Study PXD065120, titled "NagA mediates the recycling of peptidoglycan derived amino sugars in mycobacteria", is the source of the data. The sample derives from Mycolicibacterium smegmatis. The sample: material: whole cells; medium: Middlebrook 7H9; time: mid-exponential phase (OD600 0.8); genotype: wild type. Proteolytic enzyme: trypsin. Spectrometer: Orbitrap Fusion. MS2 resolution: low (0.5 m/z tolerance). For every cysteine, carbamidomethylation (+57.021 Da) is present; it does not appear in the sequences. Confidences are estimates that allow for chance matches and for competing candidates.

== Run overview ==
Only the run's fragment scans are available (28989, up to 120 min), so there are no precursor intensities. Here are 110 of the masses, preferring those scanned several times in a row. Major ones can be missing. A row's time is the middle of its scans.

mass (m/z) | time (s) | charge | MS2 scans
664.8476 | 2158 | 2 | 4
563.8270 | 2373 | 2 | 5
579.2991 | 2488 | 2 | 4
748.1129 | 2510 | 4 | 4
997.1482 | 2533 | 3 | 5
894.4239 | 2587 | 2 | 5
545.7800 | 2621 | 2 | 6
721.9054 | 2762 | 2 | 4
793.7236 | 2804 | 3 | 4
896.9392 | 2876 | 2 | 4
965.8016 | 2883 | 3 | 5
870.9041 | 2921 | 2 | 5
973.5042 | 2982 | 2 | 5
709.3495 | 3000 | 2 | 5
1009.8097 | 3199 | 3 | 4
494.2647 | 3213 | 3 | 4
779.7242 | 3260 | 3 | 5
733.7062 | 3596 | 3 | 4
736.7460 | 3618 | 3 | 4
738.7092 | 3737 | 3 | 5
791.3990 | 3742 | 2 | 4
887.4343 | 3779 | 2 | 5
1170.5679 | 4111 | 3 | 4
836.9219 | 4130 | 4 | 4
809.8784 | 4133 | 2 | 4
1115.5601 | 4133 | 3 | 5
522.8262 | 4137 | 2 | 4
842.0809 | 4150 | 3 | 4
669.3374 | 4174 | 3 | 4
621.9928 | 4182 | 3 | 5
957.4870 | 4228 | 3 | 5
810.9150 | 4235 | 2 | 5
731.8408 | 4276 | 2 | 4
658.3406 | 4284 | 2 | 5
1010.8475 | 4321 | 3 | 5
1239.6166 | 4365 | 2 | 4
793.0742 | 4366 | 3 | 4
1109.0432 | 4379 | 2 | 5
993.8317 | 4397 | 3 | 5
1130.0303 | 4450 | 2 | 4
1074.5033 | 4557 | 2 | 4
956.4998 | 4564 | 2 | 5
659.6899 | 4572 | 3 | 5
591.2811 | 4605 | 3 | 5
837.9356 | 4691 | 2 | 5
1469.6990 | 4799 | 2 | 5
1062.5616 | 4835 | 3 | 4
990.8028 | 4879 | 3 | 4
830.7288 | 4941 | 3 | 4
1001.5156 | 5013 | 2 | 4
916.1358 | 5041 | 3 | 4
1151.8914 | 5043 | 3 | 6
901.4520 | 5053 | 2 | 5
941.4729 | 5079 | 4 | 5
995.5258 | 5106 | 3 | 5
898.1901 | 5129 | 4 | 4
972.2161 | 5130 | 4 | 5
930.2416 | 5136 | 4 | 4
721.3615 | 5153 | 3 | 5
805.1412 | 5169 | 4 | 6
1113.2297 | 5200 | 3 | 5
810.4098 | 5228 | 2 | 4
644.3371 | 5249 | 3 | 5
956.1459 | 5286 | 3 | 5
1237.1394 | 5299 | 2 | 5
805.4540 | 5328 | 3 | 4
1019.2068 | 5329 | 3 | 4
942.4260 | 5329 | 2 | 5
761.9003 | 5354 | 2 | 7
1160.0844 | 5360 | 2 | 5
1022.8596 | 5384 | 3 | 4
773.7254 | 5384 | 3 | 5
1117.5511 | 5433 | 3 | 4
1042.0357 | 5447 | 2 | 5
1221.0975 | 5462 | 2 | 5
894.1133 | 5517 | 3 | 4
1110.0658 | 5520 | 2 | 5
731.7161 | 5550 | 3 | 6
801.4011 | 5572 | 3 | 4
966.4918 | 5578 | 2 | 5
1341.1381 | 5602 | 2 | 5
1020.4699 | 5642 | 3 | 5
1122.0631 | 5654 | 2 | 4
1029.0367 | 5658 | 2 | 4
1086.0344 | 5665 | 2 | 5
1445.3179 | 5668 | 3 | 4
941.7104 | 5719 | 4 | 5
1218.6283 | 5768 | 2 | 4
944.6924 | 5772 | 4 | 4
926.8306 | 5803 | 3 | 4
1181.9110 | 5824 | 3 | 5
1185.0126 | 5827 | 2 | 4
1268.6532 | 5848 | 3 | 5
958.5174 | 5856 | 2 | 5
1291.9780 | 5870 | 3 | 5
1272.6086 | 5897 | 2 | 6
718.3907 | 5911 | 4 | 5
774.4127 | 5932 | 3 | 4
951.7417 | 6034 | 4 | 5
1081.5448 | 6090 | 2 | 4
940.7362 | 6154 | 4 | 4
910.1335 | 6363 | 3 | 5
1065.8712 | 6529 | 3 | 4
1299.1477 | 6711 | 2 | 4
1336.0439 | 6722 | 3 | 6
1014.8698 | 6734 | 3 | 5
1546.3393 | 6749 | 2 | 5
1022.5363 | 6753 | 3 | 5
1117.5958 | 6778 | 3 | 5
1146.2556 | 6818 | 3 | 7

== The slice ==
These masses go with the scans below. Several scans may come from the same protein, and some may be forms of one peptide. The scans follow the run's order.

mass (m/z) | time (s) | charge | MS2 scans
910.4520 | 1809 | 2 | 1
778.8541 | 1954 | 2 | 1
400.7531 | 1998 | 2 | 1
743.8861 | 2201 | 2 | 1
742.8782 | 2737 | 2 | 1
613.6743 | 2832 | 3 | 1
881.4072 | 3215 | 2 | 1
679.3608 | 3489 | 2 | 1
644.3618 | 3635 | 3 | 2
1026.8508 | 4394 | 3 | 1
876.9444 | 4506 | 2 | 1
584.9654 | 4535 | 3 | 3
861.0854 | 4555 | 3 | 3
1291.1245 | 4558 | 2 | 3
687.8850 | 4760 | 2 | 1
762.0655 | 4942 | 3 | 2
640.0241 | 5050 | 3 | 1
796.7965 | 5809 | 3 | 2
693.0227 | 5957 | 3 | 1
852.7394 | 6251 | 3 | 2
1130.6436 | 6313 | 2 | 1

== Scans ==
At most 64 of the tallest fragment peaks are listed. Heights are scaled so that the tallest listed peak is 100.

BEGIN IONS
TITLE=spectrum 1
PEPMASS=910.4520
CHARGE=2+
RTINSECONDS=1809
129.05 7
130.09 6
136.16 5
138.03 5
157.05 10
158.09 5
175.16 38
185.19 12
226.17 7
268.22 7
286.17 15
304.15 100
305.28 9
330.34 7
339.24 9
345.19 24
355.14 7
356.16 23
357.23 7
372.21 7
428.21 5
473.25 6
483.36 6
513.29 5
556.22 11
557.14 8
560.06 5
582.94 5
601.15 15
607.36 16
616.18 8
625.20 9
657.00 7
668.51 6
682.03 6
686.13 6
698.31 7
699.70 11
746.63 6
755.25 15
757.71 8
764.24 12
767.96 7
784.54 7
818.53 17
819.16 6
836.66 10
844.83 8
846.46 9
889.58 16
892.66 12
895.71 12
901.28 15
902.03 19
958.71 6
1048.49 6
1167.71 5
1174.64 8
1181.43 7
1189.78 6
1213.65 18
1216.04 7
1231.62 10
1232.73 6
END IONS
Candidate: LATAAGSPSTAMSVRDER
Estimated confidence: 99%
Source protein: Inosine-uridine nucleoside hydrolase, IunH (iunH, I7FYH7)
Peaks accounted for: 157.05: y1-H2O or a2, 175.16: y1, 185.19: b2, 268.22: b3-H2O, 286.17: b3, 304.15: y2, 339.24: b4-H2O, 357.23: b4, 428.21: b5, 668.51: y12++, 767.96: y15++, 818.53: y16++, 892.66: y7, 901.28: precursor-H2O++, 1231.62: y11-NH3, 1232.73: y11-NH3 13C

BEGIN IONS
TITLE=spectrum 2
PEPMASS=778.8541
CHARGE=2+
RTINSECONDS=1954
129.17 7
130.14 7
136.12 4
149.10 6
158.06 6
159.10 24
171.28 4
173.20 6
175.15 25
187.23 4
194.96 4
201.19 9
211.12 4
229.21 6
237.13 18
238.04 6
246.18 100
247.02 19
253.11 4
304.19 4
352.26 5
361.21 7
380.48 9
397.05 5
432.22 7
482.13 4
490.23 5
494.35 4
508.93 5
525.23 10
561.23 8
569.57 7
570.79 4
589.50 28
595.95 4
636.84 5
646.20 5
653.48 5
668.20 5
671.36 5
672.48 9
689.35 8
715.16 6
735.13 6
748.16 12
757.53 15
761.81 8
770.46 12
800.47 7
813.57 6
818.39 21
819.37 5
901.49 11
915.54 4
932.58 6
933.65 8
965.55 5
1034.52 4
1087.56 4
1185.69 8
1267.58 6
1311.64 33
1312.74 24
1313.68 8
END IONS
Candidate: TYDESMALREDAR
Estimated confidence: 99%
Source protein: FAD-dependent pyridine nucleotide-disulfide oxidoreductase (MSMEI_1381, I7G5J6)
Peaks accounted for: 136.12: immonium Y, 158.06: y1-NH3, 175.15: y1, 229.21: y2-NH3, 237.13: a2, 246.18: y2, 352.26: a3, 361.21: y3, 380.48: y6++ or b3, 490.23: y4, 525.23: y9++ or b9-H2O++, 589.50: y10++, 646.20: y5, 813.57: y7-NH3, 1311.64: b11, 1312.74: b11 13C

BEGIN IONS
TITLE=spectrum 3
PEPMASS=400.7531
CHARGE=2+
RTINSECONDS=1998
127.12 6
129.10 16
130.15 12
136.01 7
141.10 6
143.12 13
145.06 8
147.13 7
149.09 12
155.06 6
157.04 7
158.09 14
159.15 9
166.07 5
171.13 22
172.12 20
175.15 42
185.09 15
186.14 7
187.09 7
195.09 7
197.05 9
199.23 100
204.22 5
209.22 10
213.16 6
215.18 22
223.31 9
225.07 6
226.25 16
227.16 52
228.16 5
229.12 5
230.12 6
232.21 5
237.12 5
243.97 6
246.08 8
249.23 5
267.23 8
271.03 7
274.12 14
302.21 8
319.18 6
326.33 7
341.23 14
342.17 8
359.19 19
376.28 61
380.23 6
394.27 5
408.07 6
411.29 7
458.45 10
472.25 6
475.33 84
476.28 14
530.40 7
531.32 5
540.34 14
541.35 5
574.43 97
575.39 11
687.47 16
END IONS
Candidate: LLVVGSGR
Estimated confidence: 99%
Source protein: UDP-N-acetylmuramoyl-tripeptide--D-alanyl-D-alanine ligase (murF, I7FPE5)
Peaks accounted for: 175.15: y1, 199.23: a2, 209.22: b2-H2O, 215.18: y2-NH3, 227.16: b2, 232.21: y2, 302.21: y3-NH3, 319.18: y3, 326.33: b3, 359.19: y4-NH3, 376.28: y4, 475.33: y5, 476.28: y5 13C, 574.43: y6, 575.39: y6 13C, 687.47: y7

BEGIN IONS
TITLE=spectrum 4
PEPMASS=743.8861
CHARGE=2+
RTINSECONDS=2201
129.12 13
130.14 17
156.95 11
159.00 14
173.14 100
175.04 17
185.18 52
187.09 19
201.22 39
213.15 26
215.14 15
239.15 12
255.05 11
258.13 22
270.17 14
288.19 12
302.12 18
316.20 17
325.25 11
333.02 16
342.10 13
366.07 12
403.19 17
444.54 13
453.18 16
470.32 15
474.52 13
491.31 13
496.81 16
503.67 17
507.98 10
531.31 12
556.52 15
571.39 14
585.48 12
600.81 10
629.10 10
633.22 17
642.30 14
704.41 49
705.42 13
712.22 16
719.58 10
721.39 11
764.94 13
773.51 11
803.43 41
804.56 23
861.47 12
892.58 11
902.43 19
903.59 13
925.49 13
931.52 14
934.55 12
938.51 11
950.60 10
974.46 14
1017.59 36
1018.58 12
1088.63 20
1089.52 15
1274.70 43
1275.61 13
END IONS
Candidate: VIGEADVVAYHSAR
Estimated confidence: 99%
Source protein: Cobalamin biosynthesis protein cobIJ (MSMEG_3873, A0QZ26)
Peaks accounted for: 175.04: y1, 185.18: a2, 213.15: b2, 270.17: b3, 316.20: y3-NH3, 470.32: y4 or b5, 585.48: b6, 633.22: y5, 704.41: y6, 705.42: y6 13C, 803.43: y7, 804.56: y7 13C, 902.43: y8, 903.59: y8 13C, 1017.59: y9, 1018.58: y9 13C, 1088.63: y10, 1089.52: y10 13C, 1274.70: y12, 1275.61: y12 13C

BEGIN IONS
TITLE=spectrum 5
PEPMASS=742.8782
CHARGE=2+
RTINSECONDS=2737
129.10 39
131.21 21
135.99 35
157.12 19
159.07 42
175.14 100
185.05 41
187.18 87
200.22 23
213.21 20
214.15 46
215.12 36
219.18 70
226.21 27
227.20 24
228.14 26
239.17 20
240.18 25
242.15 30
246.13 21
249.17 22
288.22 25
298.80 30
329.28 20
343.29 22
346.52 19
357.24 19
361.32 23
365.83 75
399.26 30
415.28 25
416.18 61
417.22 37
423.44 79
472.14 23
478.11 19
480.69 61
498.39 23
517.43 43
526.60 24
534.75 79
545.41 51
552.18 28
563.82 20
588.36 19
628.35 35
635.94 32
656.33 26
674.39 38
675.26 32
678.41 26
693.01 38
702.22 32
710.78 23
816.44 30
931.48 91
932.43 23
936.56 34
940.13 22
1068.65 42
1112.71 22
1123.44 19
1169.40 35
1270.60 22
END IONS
Candidate: TLTTHDAAEAWIR
Estimated confidence: 99%
Source protein: Inosine-uridine nucleoside hydrolase, IunH (iunH, I7FYH7)
Peaks accounted for: 157.12: y1-H2O, 159.07: immonium W, 175.14: y1, 187.18: a2, 288.22: y2 or a3, 399.26: b4-H2O, 534.75: y9++, 545.41: y4, 635.94: y11++, 656.33: y5-H2O, 674.39: y5, 816.44: y7, 931.48: y8, 932.43: y8 13C, 1068.65: y9, 1169.40: y10, 1270.60: y11

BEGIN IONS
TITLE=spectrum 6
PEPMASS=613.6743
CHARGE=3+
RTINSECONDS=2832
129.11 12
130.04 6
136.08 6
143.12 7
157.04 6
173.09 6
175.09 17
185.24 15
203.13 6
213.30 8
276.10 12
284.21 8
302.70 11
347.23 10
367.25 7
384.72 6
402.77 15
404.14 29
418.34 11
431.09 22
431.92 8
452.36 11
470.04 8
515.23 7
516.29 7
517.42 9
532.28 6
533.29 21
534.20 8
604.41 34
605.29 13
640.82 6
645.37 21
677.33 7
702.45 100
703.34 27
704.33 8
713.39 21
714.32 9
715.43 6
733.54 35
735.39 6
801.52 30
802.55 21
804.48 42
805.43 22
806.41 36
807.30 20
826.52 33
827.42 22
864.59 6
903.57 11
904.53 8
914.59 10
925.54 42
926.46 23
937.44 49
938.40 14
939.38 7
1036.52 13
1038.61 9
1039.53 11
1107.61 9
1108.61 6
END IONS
Candidate: TTSAHSAGIVIVGGGLAATR
Estimated confidence: 99%
Source protein: FAD-dependent pyridine nucleotide-disulfide oxidoreductase (MSMEI_1381, I7G5J6)
Peaks accounted for: 175.09: y1, 185.24: b2-H2O, 203.13: b2, 276.10: y2, 347.23: y3, 418.34: y4, 517.42: y17+++, 645.37: y7, 702.45: y8, 703.34: y8 13C, 713.39: b8, 714.32: b8 13C, 801.52: y9, 826.52: b9, 827.42: b9 13C, 914.59: y10, 925.54: b10, 926.46: b10 13C, 1038.61: b11

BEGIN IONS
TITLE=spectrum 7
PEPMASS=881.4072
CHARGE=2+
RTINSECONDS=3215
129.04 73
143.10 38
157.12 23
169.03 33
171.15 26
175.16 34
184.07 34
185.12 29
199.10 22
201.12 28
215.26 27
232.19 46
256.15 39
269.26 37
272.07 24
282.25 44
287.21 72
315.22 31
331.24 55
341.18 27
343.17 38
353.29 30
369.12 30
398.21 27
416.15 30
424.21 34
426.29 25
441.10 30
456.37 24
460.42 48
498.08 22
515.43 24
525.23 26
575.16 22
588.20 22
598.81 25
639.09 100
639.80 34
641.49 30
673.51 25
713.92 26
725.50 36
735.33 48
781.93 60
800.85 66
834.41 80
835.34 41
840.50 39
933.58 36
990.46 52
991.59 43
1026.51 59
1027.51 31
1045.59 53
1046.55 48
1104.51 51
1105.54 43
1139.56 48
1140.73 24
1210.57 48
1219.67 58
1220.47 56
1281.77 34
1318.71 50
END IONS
Candidate: GSGIEVDNGVVCDEVGR
Estimated confidence: 99%
Source protein: FAD-dependent pyridine nucleotide-disulfide oxidoreductase (MSMEI_1381, I7G5J6)
Peaks accounted for: 157.12: y1-H2O, 175.16: y1, 184.07: b3-H2O, 232.19: y2, 287.21: a4, 315.22: b4, 331.24: y3, 416.15: a5, 426.29: b5-H2O, 460.42: y4, 515.43: a6, 525.23: b6-H2O, 575.16: y5, 735.33: y6, 834.41: y7, 835.34: y7 13C, 933.58: y8, 990.46: y9, 1104.51: y10, 1105.54: y10 13C, 1219.67: y11, 1220.47: y11 13C, 1318.71: y12

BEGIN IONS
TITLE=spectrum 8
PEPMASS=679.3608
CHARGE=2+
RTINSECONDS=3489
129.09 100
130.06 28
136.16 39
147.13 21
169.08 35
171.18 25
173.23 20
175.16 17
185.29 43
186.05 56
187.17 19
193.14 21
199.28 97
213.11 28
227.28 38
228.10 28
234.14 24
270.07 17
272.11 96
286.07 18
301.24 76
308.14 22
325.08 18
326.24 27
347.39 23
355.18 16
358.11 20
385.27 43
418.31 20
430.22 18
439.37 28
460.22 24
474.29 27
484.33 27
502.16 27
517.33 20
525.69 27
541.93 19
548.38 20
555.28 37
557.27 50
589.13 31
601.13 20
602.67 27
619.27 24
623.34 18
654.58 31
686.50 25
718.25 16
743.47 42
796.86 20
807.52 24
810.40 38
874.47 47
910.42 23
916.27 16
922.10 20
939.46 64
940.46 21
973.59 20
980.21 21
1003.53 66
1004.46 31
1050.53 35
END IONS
Candidate: DGVLVGVVGGGM[+15.9949]PGK
Estimated confidence: 99%
Source protein: FAD-dependent pyridine nucleotide-disulfide oxidoreductase (MSMEI_1381, I7G5J6)
Peaks accounted for: 129.09: y1-H2O, 147.13: y1, 173.23: b2, 186.05: y2-H2O, 272.11: b3, 301.24: y3, 385.27: b4, 430.22: y4-H2O, 484.33: b5, 619.27: y7, 718.25: y8, 874.47: y10, 910.42: b11, 973.59: y11

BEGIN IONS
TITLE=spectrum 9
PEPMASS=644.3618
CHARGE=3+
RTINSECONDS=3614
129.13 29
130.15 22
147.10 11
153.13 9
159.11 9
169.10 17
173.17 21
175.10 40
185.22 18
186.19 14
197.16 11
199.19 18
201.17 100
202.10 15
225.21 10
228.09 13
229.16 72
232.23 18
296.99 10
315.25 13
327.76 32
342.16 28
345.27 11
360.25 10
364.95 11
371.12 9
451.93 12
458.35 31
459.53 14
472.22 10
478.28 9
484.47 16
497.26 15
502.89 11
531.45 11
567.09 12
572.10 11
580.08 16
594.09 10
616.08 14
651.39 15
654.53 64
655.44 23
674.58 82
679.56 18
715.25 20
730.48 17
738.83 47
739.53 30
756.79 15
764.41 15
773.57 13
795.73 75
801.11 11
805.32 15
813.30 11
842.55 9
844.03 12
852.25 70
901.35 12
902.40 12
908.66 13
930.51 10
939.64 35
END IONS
Candidate: DLLLEHRDPSTPVIIGR
Estimated confidence: 99%
Source protein: Cobalamin biosynthesis protein cobIJ (MSMEG_3873, A0QZ26)
Peaks accounted for: 173.17: y3++, 175.10: y1, 201.17: a2, 229.16: b2, 232.23: y2, 327.76: y6++, 342.16: b3, 345.27: y3, 458.35: y4, 497.26: b8++, 654.53: y6, 655.44: y6 13C, 674.58: y12++, 738.83: y13++, 795.73: y14++, 842.55: y8, 852.25: y15++, 908.66: y16++, 939.64: y9

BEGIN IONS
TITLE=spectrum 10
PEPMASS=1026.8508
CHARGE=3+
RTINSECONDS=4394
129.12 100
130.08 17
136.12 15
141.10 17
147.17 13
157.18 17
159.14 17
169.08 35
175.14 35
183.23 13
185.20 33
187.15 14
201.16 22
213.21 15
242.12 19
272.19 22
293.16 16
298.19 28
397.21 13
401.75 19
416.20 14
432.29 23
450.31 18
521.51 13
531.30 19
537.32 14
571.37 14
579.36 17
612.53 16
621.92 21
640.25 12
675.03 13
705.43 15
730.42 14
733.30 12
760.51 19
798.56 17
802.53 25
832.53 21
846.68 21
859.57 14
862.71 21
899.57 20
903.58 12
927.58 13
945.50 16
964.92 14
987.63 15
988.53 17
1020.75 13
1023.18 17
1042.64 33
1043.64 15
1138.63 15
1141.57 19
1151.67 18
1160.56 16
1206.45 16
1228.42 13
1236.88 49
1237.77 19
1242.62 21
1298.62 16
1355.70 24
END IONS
Candidate: EVLRAENDDVTLKPAEFYEENNITLR
Estimated confidence: 90%
Source protein: FAD-dependent pyridine nucleotide-disulfide oxidoreductase (MSMEI_1381, I7G5J6)
Peaks accounted for: 136.12: immonium Y, 175.14: y1, 201.16: a2, 571.37: b10++, 621.92: b11++, 730.42: y6, 798.56: y13++, 859.57: y7, 862.71: y14++, 927.58: b8, 988.53: y8, 1042.64: b9, 1043.64: b9 13C, 1141.57: b10, 1151.67: y9, 1242.62: b11, 1298.62: y10, 1355.70: b12

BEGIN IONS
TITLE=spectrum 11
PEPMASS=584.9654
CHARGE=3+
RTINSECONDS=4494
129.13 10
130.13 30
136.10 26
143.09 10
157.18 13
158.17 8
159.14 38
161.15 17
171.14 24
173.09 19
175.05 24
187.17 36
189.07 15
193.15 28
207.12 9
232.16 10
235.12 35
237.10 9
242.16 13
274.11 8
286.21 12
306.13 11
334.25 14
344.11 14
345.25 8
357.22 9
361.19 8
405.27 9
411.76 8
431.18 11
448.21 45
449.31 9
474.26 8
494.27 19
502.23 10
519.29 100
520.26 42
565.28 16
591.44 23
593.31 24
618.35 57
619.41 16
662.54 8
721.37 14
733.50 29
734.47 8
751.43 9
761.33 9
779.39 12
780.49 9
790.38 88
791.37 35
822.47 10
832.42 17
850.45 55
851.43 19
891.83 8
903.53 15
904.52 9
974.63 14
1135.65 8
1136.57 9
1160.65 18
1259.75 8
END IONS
Candidate: TSAPHVWAIGDVASWR
Estimated confidence: 99%
Source protein: FAD-dependent pyridine nucleotide-disulfide oxidoreductase (MSMEI_1381, I7G5J6)
Peaks accounted for: 157.18: y1-H2O, 159.14: immonium W, 161.15: a2, 171.14: b2-H2O, 175.05: y1, 189.07: b2, 232.16: a3, 242.16: b3-H2O, 357.22: b4, 361.19: y2, 431.18: y3-NH3, 448.21: y3, 449.31: y3 13C, 494.27: b5, 519.29: y4, 520.26: y4 13C, 593.31: b6, 618.35: y5, 619.41: y5 13C, 733.50: y6, 734.47: y6 13C, 751.43: a7, 761.33: b7-H2O, 779.39: b7, 790.38: y7, 791.37: y7 13C, 832.42: b8-H2O, 850.45: b8, 851.43: b8 13C, 903.53: y8, 904.52: y8 13C, 974.63: y9, 1135.65: b11, 1160.65: y10, 1259.75: y11

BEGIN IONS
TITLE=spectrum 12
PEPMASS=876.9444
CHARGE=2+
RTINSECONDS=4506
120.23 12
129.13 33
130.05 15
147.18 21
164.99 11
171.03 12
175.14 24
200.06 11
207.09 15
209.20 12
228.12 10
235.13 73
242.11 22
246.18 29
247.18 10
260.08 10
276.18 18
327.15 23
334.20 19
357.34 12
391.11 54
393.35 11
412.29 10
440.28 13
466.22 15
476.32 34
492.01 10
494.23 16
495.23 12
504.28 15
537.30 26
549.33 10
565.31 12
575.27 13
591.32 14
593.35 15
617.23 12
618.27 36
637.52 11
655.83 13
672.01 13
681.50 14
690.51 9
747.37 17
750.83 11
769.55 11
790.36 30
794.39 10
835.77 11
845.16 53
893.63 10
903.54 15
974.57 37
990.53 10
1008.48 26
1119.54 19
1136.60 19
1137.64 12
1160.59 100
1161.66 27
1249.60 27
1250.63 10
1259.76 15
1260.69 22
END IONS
The same neutral mass as scan 11, at another charge and at about the same time. Shared peaks include scan 11's b6, y1, y5, y7, y8, y9, y10 and y11.
Candidate: TSAPHVWAIGDVASWR
Estimated confidence: 99%
Source protein: FAD-dependent pyridine nucleotide-disulfide oxidoreductase (MSMEI_1381, I7G5J6)
Peaks accounted for: 171.03: b2-H2O, 175.14: y1, 242.11: b3-H2O, 260.08: b3, 466.22: a5, 476.32: b5-H2O, 494.23: b5, 565.31: a6, 575.27: b6-H2O, 593.35: b6, 618.27: y5, 747.37: y13++, 790.36: y7, 903.54: y8, 974.57: y9, 1160.59: y10, 1161.66: y10 13C, 1259.76: y11

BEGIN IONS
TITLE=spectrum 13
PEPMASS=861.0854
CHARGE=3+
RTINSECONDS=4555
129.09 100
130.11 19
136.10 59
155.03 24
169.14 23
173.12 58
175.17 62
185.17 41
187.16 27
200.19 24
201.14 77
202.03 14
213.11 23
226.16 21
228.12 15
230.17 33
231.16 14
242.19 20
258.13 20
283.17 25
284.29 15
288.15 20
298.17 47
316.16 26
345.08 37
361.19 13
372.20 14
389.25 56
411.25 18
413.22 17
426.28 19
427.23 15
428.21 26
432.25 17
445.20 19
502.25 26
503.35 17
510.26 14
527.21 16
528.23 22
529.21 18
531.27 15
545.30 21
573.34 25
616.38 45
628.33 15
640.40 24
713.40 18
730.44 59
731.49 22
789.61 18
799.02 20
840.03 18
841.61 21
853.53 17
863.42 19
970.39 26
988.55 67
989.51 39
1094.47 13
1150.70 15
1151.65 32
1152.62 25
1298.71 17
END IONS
Compared with scan 10, this peptide measures about 497.30 Da lighter. Shared peaks include that scan's y1, y6, y8, y9 and y10. Shifted by that mass: that scan's b9 to 545.30 (b5 here).
Candidate: AENDDVTLKPAEFYEENNITLR
Estimated confidence: 99%
Source protein: FAD-dependent pyridine nucleotide-disulfide oxidoreductase (MSMEI_1381, I7G5J6)
Peaks accounted for: 136.10: immonium Y, 173.12: a2, 175.17: y1, 201.14: b2, 288.15: y2, 298.17: b3-NH3, 389.25: y3, 413.22: b4-NH3, 502.25: y4, 527.21: b5-H2O, 528.23: b5-NH3, 545.30: b5, 616.38: y5, 713.40: y6-NH3, 730.44: y6, 731.49: y6 13C, 789.61: y13-H2O++, 988.55: y8, 989.51: y8 13C, 1151.65: y9, 1152.62: y9 13C, 1298.71: y10

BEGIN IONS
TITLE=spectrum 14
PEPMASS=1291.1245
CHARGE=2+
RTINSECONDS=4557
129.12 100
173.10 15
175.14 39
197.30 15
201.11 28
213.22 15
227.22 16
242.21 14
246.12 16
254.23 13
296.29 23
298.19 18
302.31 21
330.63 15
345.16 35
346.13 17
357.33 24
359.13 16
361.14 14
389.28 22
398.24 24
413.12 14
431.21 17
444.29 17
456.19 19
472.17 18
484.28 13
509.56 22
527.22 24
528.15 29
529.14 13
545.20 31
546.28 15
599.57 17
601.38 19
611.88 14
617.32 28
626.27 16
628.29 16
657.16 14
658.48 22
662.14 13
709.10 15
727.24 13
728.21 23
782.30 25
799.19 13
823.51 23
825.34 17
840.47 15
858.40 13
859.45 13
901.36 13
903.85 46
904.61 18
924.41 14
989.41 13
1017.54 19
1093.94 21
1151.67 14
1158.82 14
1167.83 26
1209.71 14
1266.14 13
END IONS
The same neutral mass as scan 13, at another charge and at about the same time. Recurring here: that scan's b2, b5, y1, y3 and y9.
Candidate: AENDDVTLKPAEFYEENNITLR
Estimated confidence: 90%
Source protein: FAD-dependent pyridine nucleotide-disulfide oxidoreductase (MSMEI_1381, I7G5J6)
Peaks accounted for: 173.10: a2, 175.14: y1, 201.11: b2, 298.19: b3-NH3, 389.28: y3, 413.12: b4-NH3, 484.28: y4-H2O, 527.22: b5-H2O, 528.15: b5-NH3, 529.14: b5-NH3 13C, 545.20: b5, 546.28: b5 13C, 626.27: b6-H2O, 727.24: b7-H2O, 728.21: b7-NH3, 840.47: b8-H2O, 858.40: b8, 1151.67: y9

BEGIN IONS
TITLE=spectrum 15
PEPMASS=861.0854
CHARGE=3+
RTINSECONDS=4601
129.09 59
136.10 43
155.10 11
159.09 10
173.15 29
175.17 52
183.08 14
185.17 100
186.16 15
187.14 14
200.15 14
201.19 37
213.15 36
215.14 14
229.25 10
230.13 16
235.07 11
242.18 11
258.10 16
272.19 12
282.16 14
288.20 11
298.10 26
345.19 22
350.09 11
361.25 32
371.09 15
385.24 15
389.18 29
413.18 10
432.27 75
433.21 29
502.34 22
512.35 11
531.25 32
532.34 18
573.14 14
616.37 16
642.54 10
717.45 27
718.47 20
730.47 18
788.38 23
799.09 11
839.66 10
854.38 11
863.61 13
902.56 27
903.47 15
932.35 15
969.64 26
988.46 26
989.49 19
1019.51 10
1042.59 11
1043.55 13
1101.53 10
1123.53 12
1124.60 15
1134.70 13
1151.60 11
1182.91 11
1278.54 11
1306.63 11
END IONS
Same precursor as scan 13. The peaks in common include that scan's y1, y2, y3, y4, y5, y6, y8 and y9.
Candidate: AENDDVTLKPAEFYEENNITLR
Estimated confidence: 99%
Source protein: FAD-dependent pyridine nucleotide-disulfide oxidoreductase (MSMEI_1381, I7G5J6)
Peaks accounted for: 136.10: immonium Y, 173.15: a2, 175.17: y1, 183.08: b2-H2O, 201.19: b2, 288.20: y2, 298.10: b3-NH3, 389.18: y3, 413.18: b4-NH3, 502.34: y4, 616.37: y5, 642.54: b12++, 730.47: y6, 969.64: y16++, 988.46: y8, 989.49: y8 13C, 1019.51: y17++, 1151.60: y9

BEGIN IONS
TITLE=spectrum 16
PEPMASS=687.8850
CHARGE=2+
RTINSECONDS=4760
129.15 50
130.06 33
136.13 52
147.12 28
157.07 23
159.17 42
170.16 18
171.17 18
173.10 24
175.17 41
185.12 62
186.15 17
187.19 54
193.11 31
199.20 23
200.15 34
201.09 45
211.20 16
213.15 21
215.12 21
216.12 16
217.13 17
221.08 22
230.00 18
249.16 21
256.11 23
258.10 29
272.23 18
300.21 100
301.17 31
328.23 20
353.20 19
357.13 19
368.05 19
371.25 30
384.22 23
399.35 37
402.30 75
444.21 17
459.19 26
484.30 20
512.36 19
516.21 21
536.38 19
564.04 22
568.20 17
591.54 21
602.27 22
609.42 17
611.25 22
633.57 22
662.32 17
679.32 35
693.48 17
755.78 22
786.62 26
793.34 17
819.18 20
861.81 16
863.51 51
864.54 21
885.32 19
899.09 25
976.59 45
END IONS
Candidate: ADLVLAIYNPASK
Estimated confidence: 99%
Source protein: Cobalamin biosynthesis protein cobIJ (MSMEG_3873, A0QZ26)
Peaks accounted for: 129.15: y1-H2O, 136.13: immonium Y, 147.12: y1, 159.17: a2, 187.19: b2, 217.13: y2-NH3, 272.23: a3, 300.21: b3, 371.25: a4, 384.22: y4-H2O, 399.35: b4, 402.30: y4, 484.30: a5, 512.36: b5, 516.21: y5, 662.32: y6-NH3, 863.51: y8, 864.54: y8 13C, 976.59: y9

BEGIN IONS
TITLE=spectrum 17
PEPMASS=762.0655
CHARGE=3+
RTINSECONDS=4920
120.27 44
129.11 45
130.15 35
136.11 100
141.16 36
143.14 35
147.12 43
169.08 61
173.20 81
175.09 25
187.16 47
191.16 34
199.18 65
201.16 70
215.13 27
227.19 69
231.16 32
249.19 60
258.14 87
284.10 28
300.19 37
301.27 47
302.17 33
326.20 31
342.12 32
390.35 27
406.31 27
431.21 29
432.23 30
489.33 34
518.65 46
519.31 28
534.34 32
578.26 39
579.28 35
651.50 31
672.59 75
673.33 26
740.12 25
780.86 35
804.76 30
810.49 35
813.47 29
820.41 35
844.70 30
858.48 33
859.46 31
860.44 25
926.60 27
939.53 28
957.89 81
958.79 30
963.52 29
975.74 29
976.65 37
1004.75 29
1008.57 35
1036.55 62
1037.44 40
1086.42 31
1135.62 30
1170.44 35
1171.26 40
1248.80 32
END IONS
Candidate: FLAYYERDGVLVGVVGGGMPGK
Estimated confidence: 85%
Source protein: FAD-dependent pyridine nucleotide-disulfide oxidoreductase (MSMEI_1381, I7G5J6)
Peaks accounted for: 120.27: immonium F, 129.11: y1-H2O, 136.11: immonium Y, 147.12: y1, 284.10: y3-NH3, 301.27: y3, 432.23: y4, 489.33: y5, 858.48: y10

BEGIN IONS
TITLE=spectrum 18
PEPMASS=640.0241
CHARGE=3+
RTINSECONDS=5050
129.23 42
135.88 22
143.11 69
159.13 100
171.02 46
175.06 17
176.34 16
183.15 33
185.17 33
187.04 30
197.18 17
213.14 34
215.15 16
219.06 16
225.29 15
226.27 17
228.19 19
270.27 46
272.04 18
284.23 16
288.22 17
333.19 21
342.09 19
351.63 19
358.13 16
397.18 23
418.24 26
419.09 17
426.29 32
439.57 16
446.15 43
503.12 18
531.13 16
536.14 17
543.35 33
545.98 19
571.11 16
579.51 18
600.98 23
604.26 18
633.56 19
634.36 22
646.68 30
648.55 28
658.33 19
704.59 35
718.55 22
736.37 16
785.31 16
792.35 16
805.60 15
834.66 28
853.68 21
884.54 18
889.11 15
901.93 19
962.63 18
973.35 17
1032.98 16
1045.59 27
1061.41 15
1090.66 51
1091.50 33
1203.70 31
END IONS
Candidate: AVVIGAGFIGCEVAASLRK
Estimated confidence: 90%
Source protein: FAD-dependent pyridine nucleotide-disulfide oxidoreductase (MSMEI_1381, I7G5J6)
Peaks accounted for: 129.23: y1-H2O, 143.11: a2, 171.02: b2, 270.27: b3, 503.12: y4, 545.98: y10++, 634.36: precursor-H2O+++, 704.59: y13++, 1045.59: b11, 1090.66: y10, 1091.50: y10 13C, 1203.70: y11

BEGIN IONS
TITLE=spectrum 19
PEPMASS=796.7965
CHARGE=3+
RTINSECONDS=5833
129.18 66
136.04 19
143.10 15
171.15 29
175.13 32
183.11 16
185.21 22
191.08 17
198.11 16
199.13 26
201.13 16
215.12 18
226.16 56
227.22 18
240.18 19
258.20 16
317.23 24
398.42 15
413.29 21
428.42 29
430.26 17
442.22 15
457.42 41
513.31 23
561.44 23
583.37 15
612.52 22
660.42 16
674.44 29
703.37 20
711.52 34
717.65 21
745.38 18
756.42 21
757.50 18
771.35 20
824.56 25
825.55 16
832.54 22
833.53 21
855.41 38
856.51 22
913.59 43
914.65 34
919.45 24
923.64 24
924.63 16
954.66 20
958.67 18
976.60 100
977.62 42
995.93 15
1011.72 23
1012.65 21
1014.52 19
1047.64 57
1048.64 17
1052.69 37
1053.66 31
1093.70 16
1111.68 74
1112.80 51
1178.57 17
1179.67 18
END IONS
Candidate: KLGVDVVLVEPQPTPLASVLGEK
Estimated confidence: 99%
Source protein: FAD-dependent pyridine nucleotide-disulfide oxidoreductase (MSMEI_1381, I7G5J6)
Peaks accounted for: 129.18: y1-H2O, 258.20: y2-H2O, 398.42: b4, 457.42: y9++, 513.31: b5, 703.37: y7, 711.52: b7, 824.56: b8, 825.55: b8 13C, 913.59: y9, 923.64: b9, 924.63: b9 13C, 1014.52: y10, 1052.69: b10, 1053.66: b10 13C, 1093.70: y11-H2O, 1111.68: y11, 1112.80: y11 13C

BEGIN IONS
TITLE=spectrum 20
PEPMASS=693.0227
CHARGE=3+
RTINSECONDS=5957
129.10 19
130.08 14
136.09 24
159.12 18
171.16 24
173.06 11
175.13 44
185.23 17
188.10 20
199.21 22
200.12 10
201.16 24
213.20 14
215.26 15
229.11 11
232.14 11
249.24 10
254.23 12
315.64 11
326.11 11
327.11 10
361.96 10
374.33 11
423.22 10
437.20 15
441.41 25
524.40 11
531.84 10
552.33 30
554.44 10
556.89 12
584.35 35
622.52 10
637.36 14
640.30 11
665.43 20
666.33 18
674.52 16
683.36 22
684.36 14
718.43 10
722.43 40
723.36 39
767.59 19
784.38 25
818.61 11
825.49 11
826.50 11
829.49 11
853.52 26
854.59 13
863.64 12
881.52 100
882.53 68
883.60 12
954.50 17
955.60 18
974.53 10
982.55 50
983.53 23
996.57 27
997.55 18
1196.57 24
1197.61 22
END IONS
Candidate: RPNALIGMEVDPTVFFDR
Estimated confidence: 99%
Source protein: Inosine-uridine nucleoside hydrolase, IunH (iunH, I7FYH7)
Peaks accounted for: 129.10: a1, 175.13: y1, 254.23: b2, 361.96: b7++, 437.20: y3, 441.41: y7++, 552.33: b5, 584.35: y4, 665.43: b6, 683.36: y5, 722.43: b7, 784.38: y6, 825.49: a8, 853.52: b8, 854.59: b8 13C, 881.52: y7, 882.53: y7 13C, 982.55: b9, 983.53: b9 13C, 996.57: y8, 997.55: y8 13C, 1196.57: b11, 1197.61: b11 13C

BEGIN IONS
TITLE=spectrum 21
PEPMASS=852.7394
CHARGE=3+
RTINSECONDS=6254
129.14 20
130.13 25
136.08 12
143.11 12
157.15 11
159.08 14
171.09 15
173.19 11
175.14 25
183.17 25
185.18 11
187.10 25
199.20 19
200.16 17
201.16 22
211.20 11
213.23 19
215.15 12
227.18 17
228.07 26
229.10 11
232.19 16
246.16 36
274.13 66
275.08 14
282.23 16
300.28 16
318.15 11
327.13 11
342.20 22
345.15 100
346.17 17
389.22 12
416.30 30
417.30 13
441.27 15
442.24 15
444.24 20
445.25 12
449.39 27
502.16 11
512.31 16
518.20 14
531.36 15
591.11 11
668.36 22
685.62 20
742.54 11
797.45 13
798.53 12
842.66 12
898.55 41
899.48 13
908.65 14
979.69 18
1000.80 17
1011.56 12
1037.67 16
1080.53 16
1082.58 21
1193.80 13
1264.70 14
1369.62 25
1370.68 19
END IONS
Candidate: SWAVLGEMAELGDDAITEHDAIGR
Estimated confidence: 95%
Next best: SWAVLGEMAELGDDAITEHDIAGR (5%)
Source protein: UDP-N-acetylmuramoyl-tripeptide--D-alanyl-D-alanine ligase (murF, I7FPE5)
Peaks accounted for (first sequence): 157.15: y1-H2O, 159.08: immonium W, 173.19: y3++ or b3++, 175.14: y1, 215.15: y2-NH3, 232.19: y2, 246.16: a2, 274.13: b2, 327.13: b3-H2O or y3-H2O, 345.15: b3 or y3, 416.30: y4, 444.24: b4, 531.36: y5, 668.36: y6, 685.62: y13++, 797.45: y7, 898.55: y8, 899.48: y8 13C, 1000.80: y19++, 1011.56: y9, 1082.58: y10, 1369.62: y13, 1370.68: y13 13C

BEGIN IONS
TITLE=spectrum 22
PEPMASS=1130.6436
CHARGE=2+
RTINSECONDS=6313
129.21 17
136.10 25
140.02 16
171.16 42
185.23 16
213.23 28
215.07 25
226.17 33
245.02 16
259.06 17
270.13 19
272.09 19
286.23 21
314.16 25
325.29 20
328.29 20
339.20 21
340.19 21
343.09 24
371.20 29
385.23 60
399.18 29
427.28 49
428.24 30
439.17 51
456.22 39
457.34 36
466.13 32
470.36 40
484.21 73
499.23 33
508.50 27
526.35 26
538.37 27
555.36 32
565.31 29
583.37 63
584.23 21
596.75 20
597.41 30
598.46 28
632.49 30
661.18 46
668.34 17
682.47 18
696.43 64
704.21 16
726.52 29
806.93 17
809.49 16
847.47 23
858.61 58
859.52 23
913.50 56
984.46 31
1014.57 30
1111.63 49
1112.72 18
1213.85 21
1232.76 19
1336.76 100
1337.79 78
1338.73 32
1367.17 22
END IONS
Compared with scan 19, this peptide measures about 128.10 Da lighter. Shared peaks include scan 19's y9, y10 and y11. Shifted by that mass: that scan's b4 to 270.13 (b3 here), b5 to 385.23 (b4 here), b7 to 583.37 (b6 here), b8 to 696.43 (b7 here).
Candidate: LGVDVVLVEPQPTPLASVLGEK
Estimated confidence: 99%
Source protein: FAD-dependent pyridine nucleotide-disulfide oxidoreductase (MSMEI_1381, I7G5J6)
Peaks accounted for: 129.21: y1-H2O, 171.16: b2, 259.06: y2-NH3, 270.13: b3, 385.23: b4, 484.21: b5, 555.36: a6, 565.31: b6-H2O, 583.37: b6, 584.23: b6 13C, 632.49: y6, 696.43: b7, 913.50: y9, 1014.57: y10, 1111.63: y11, 1112.72: y11 13C, 1336.76: y13, 1337.79: y13 13C

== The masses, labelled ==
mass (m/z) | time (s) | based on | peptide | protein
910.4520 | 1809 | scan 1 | LATAAGSPSTAMSVRDER | iunH
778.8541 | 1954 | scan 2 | TYDESMALREDAR | FAD-dependent pyridine nucleotide-disulfide oxidoreductase (I7G5J6)
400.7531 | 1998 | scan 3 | LLVVGSGR | murF
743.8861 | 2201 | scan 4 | VIGEADVVAYHSAR | Cobalamin biosynthesis protein cobIJ (A0QZ26)
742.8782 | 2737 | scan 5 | TLTTHDAAEAWIR | iunH
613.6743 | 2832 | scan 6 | TTSAHSAGIVIVGGGLAATR | FAD-dependent pyridine nucleotide-disulfide oxidoreductase (I7G5J6)
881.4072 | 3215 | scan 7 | GSGIEVDNGVVCDEVGR | FAD-dependent pyridine nucleotide-disulfide oxidoreductase (I7G5J6)
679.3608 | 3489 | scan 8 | DGVLVGVVGGGM[+15.9949]PGK | FAD-dependent pyridine nucleotide-disulfide oxidoreductase (I7G5J6)
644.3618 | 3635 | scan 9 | DLLLEHRDPSTPVIIGR | Cobalamin biosynthesis protein cobIJ (A0QZ26)
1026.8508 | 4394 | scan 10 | EVLRAENDDVTLKPAEFYEENNITLR | FAD-dependent pyridine nucleotide-disulfide oxidoreductase (I7G5J6)
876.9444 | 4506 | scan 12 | TSAPHVWAIGDVASWR | FAD-dependent pyridine nucleotide-disulfide oxidoreductase (I7G5J6)
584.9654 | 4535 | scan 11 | TSAPHVWAIGDVASWR | FAD-dependent pyridine nucleotide-disulfide oxidoreductase (I7G5J6)
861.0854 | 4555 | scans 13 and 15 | AENDDVTLKPAEFYEENNITLR | FAD-dependent pyridine nucleotide-disulfide oxidoreductase (I7G5J6)
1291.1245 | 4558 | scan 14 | AENDDVTLKPAEFYEENNITLR | FAD-dependent pyridine nucleotide-disulfide oxidoreductase (I7G5J6)
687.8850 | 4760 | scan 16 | ADLVLAIYNPASK | Cobalamin biosynthesis protein cobIJ (A0QZ26)
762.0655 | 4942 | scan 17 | FLAYYERDGVLVGVVGGGMPGK | FAD-dependent pyridine nucleotide-disulfide oxidoreductase (I7G5J6)
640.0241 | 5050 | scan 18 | AVVIGAGFIGCEVAASLRK | FAD-dependent pyridine nucleotide-disulfide oxidoreductase (I7G5J6)
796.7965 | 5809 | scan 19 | KLGVDVVLVEPQPTPLASVLGEK | FAD-dependent pyridine nucleotide-disulfide oxidoreductase (I7G5J6)
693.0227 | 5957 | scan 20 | RPNALIGMEVDPTVFFDR | iunH
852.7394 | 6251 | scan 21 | SWAVLGEMAELGDDAITEHDAIGR | murF
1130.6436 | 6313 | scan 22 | LGVDVVLVEPQPTPLASVLGEK | FAD-dependent pyridine nucleotide-disulfide oxidoreductase (I7G5J6)

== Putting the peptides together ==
- Scans 1, 5 and 20: 3 peptides of Inosine-uridine nucleoside hydrolase, IunH (iunH, I7FYH7). These scans cover residues 99-111, 221-238 and 320-337 of its 353 residues.
- Scans 2, 6, 7, 8, 10, 11, 12, 13, 14, 15, 17, 18, 19 and 22: 11 peptides of FAD-dependent pyridine nucleotide-disulfide oxidoreductase (MSMEI_1381, I7G5J6). These scans cover residues 2-21, 54-79, 132-144, 149-189, 251-283 and 354-375 of its 395 residues.
- Scans 3 and 21: 2 peptides of UDP-N-acetylmuramoyl-tripeptide--D-alanyl-D-alanine ligase (murF, I7FPE5). These scans cover residues 396-419 and 429-436 of its 509 residues.
- Scans 4, 9 and 16: 3 peptides of Cobalamin biosynthesis protein cobIJ (MSMEG_3873, A0QZ26). These scans cover residues 29-42, 402-414 and 425-441 of its 503 residues.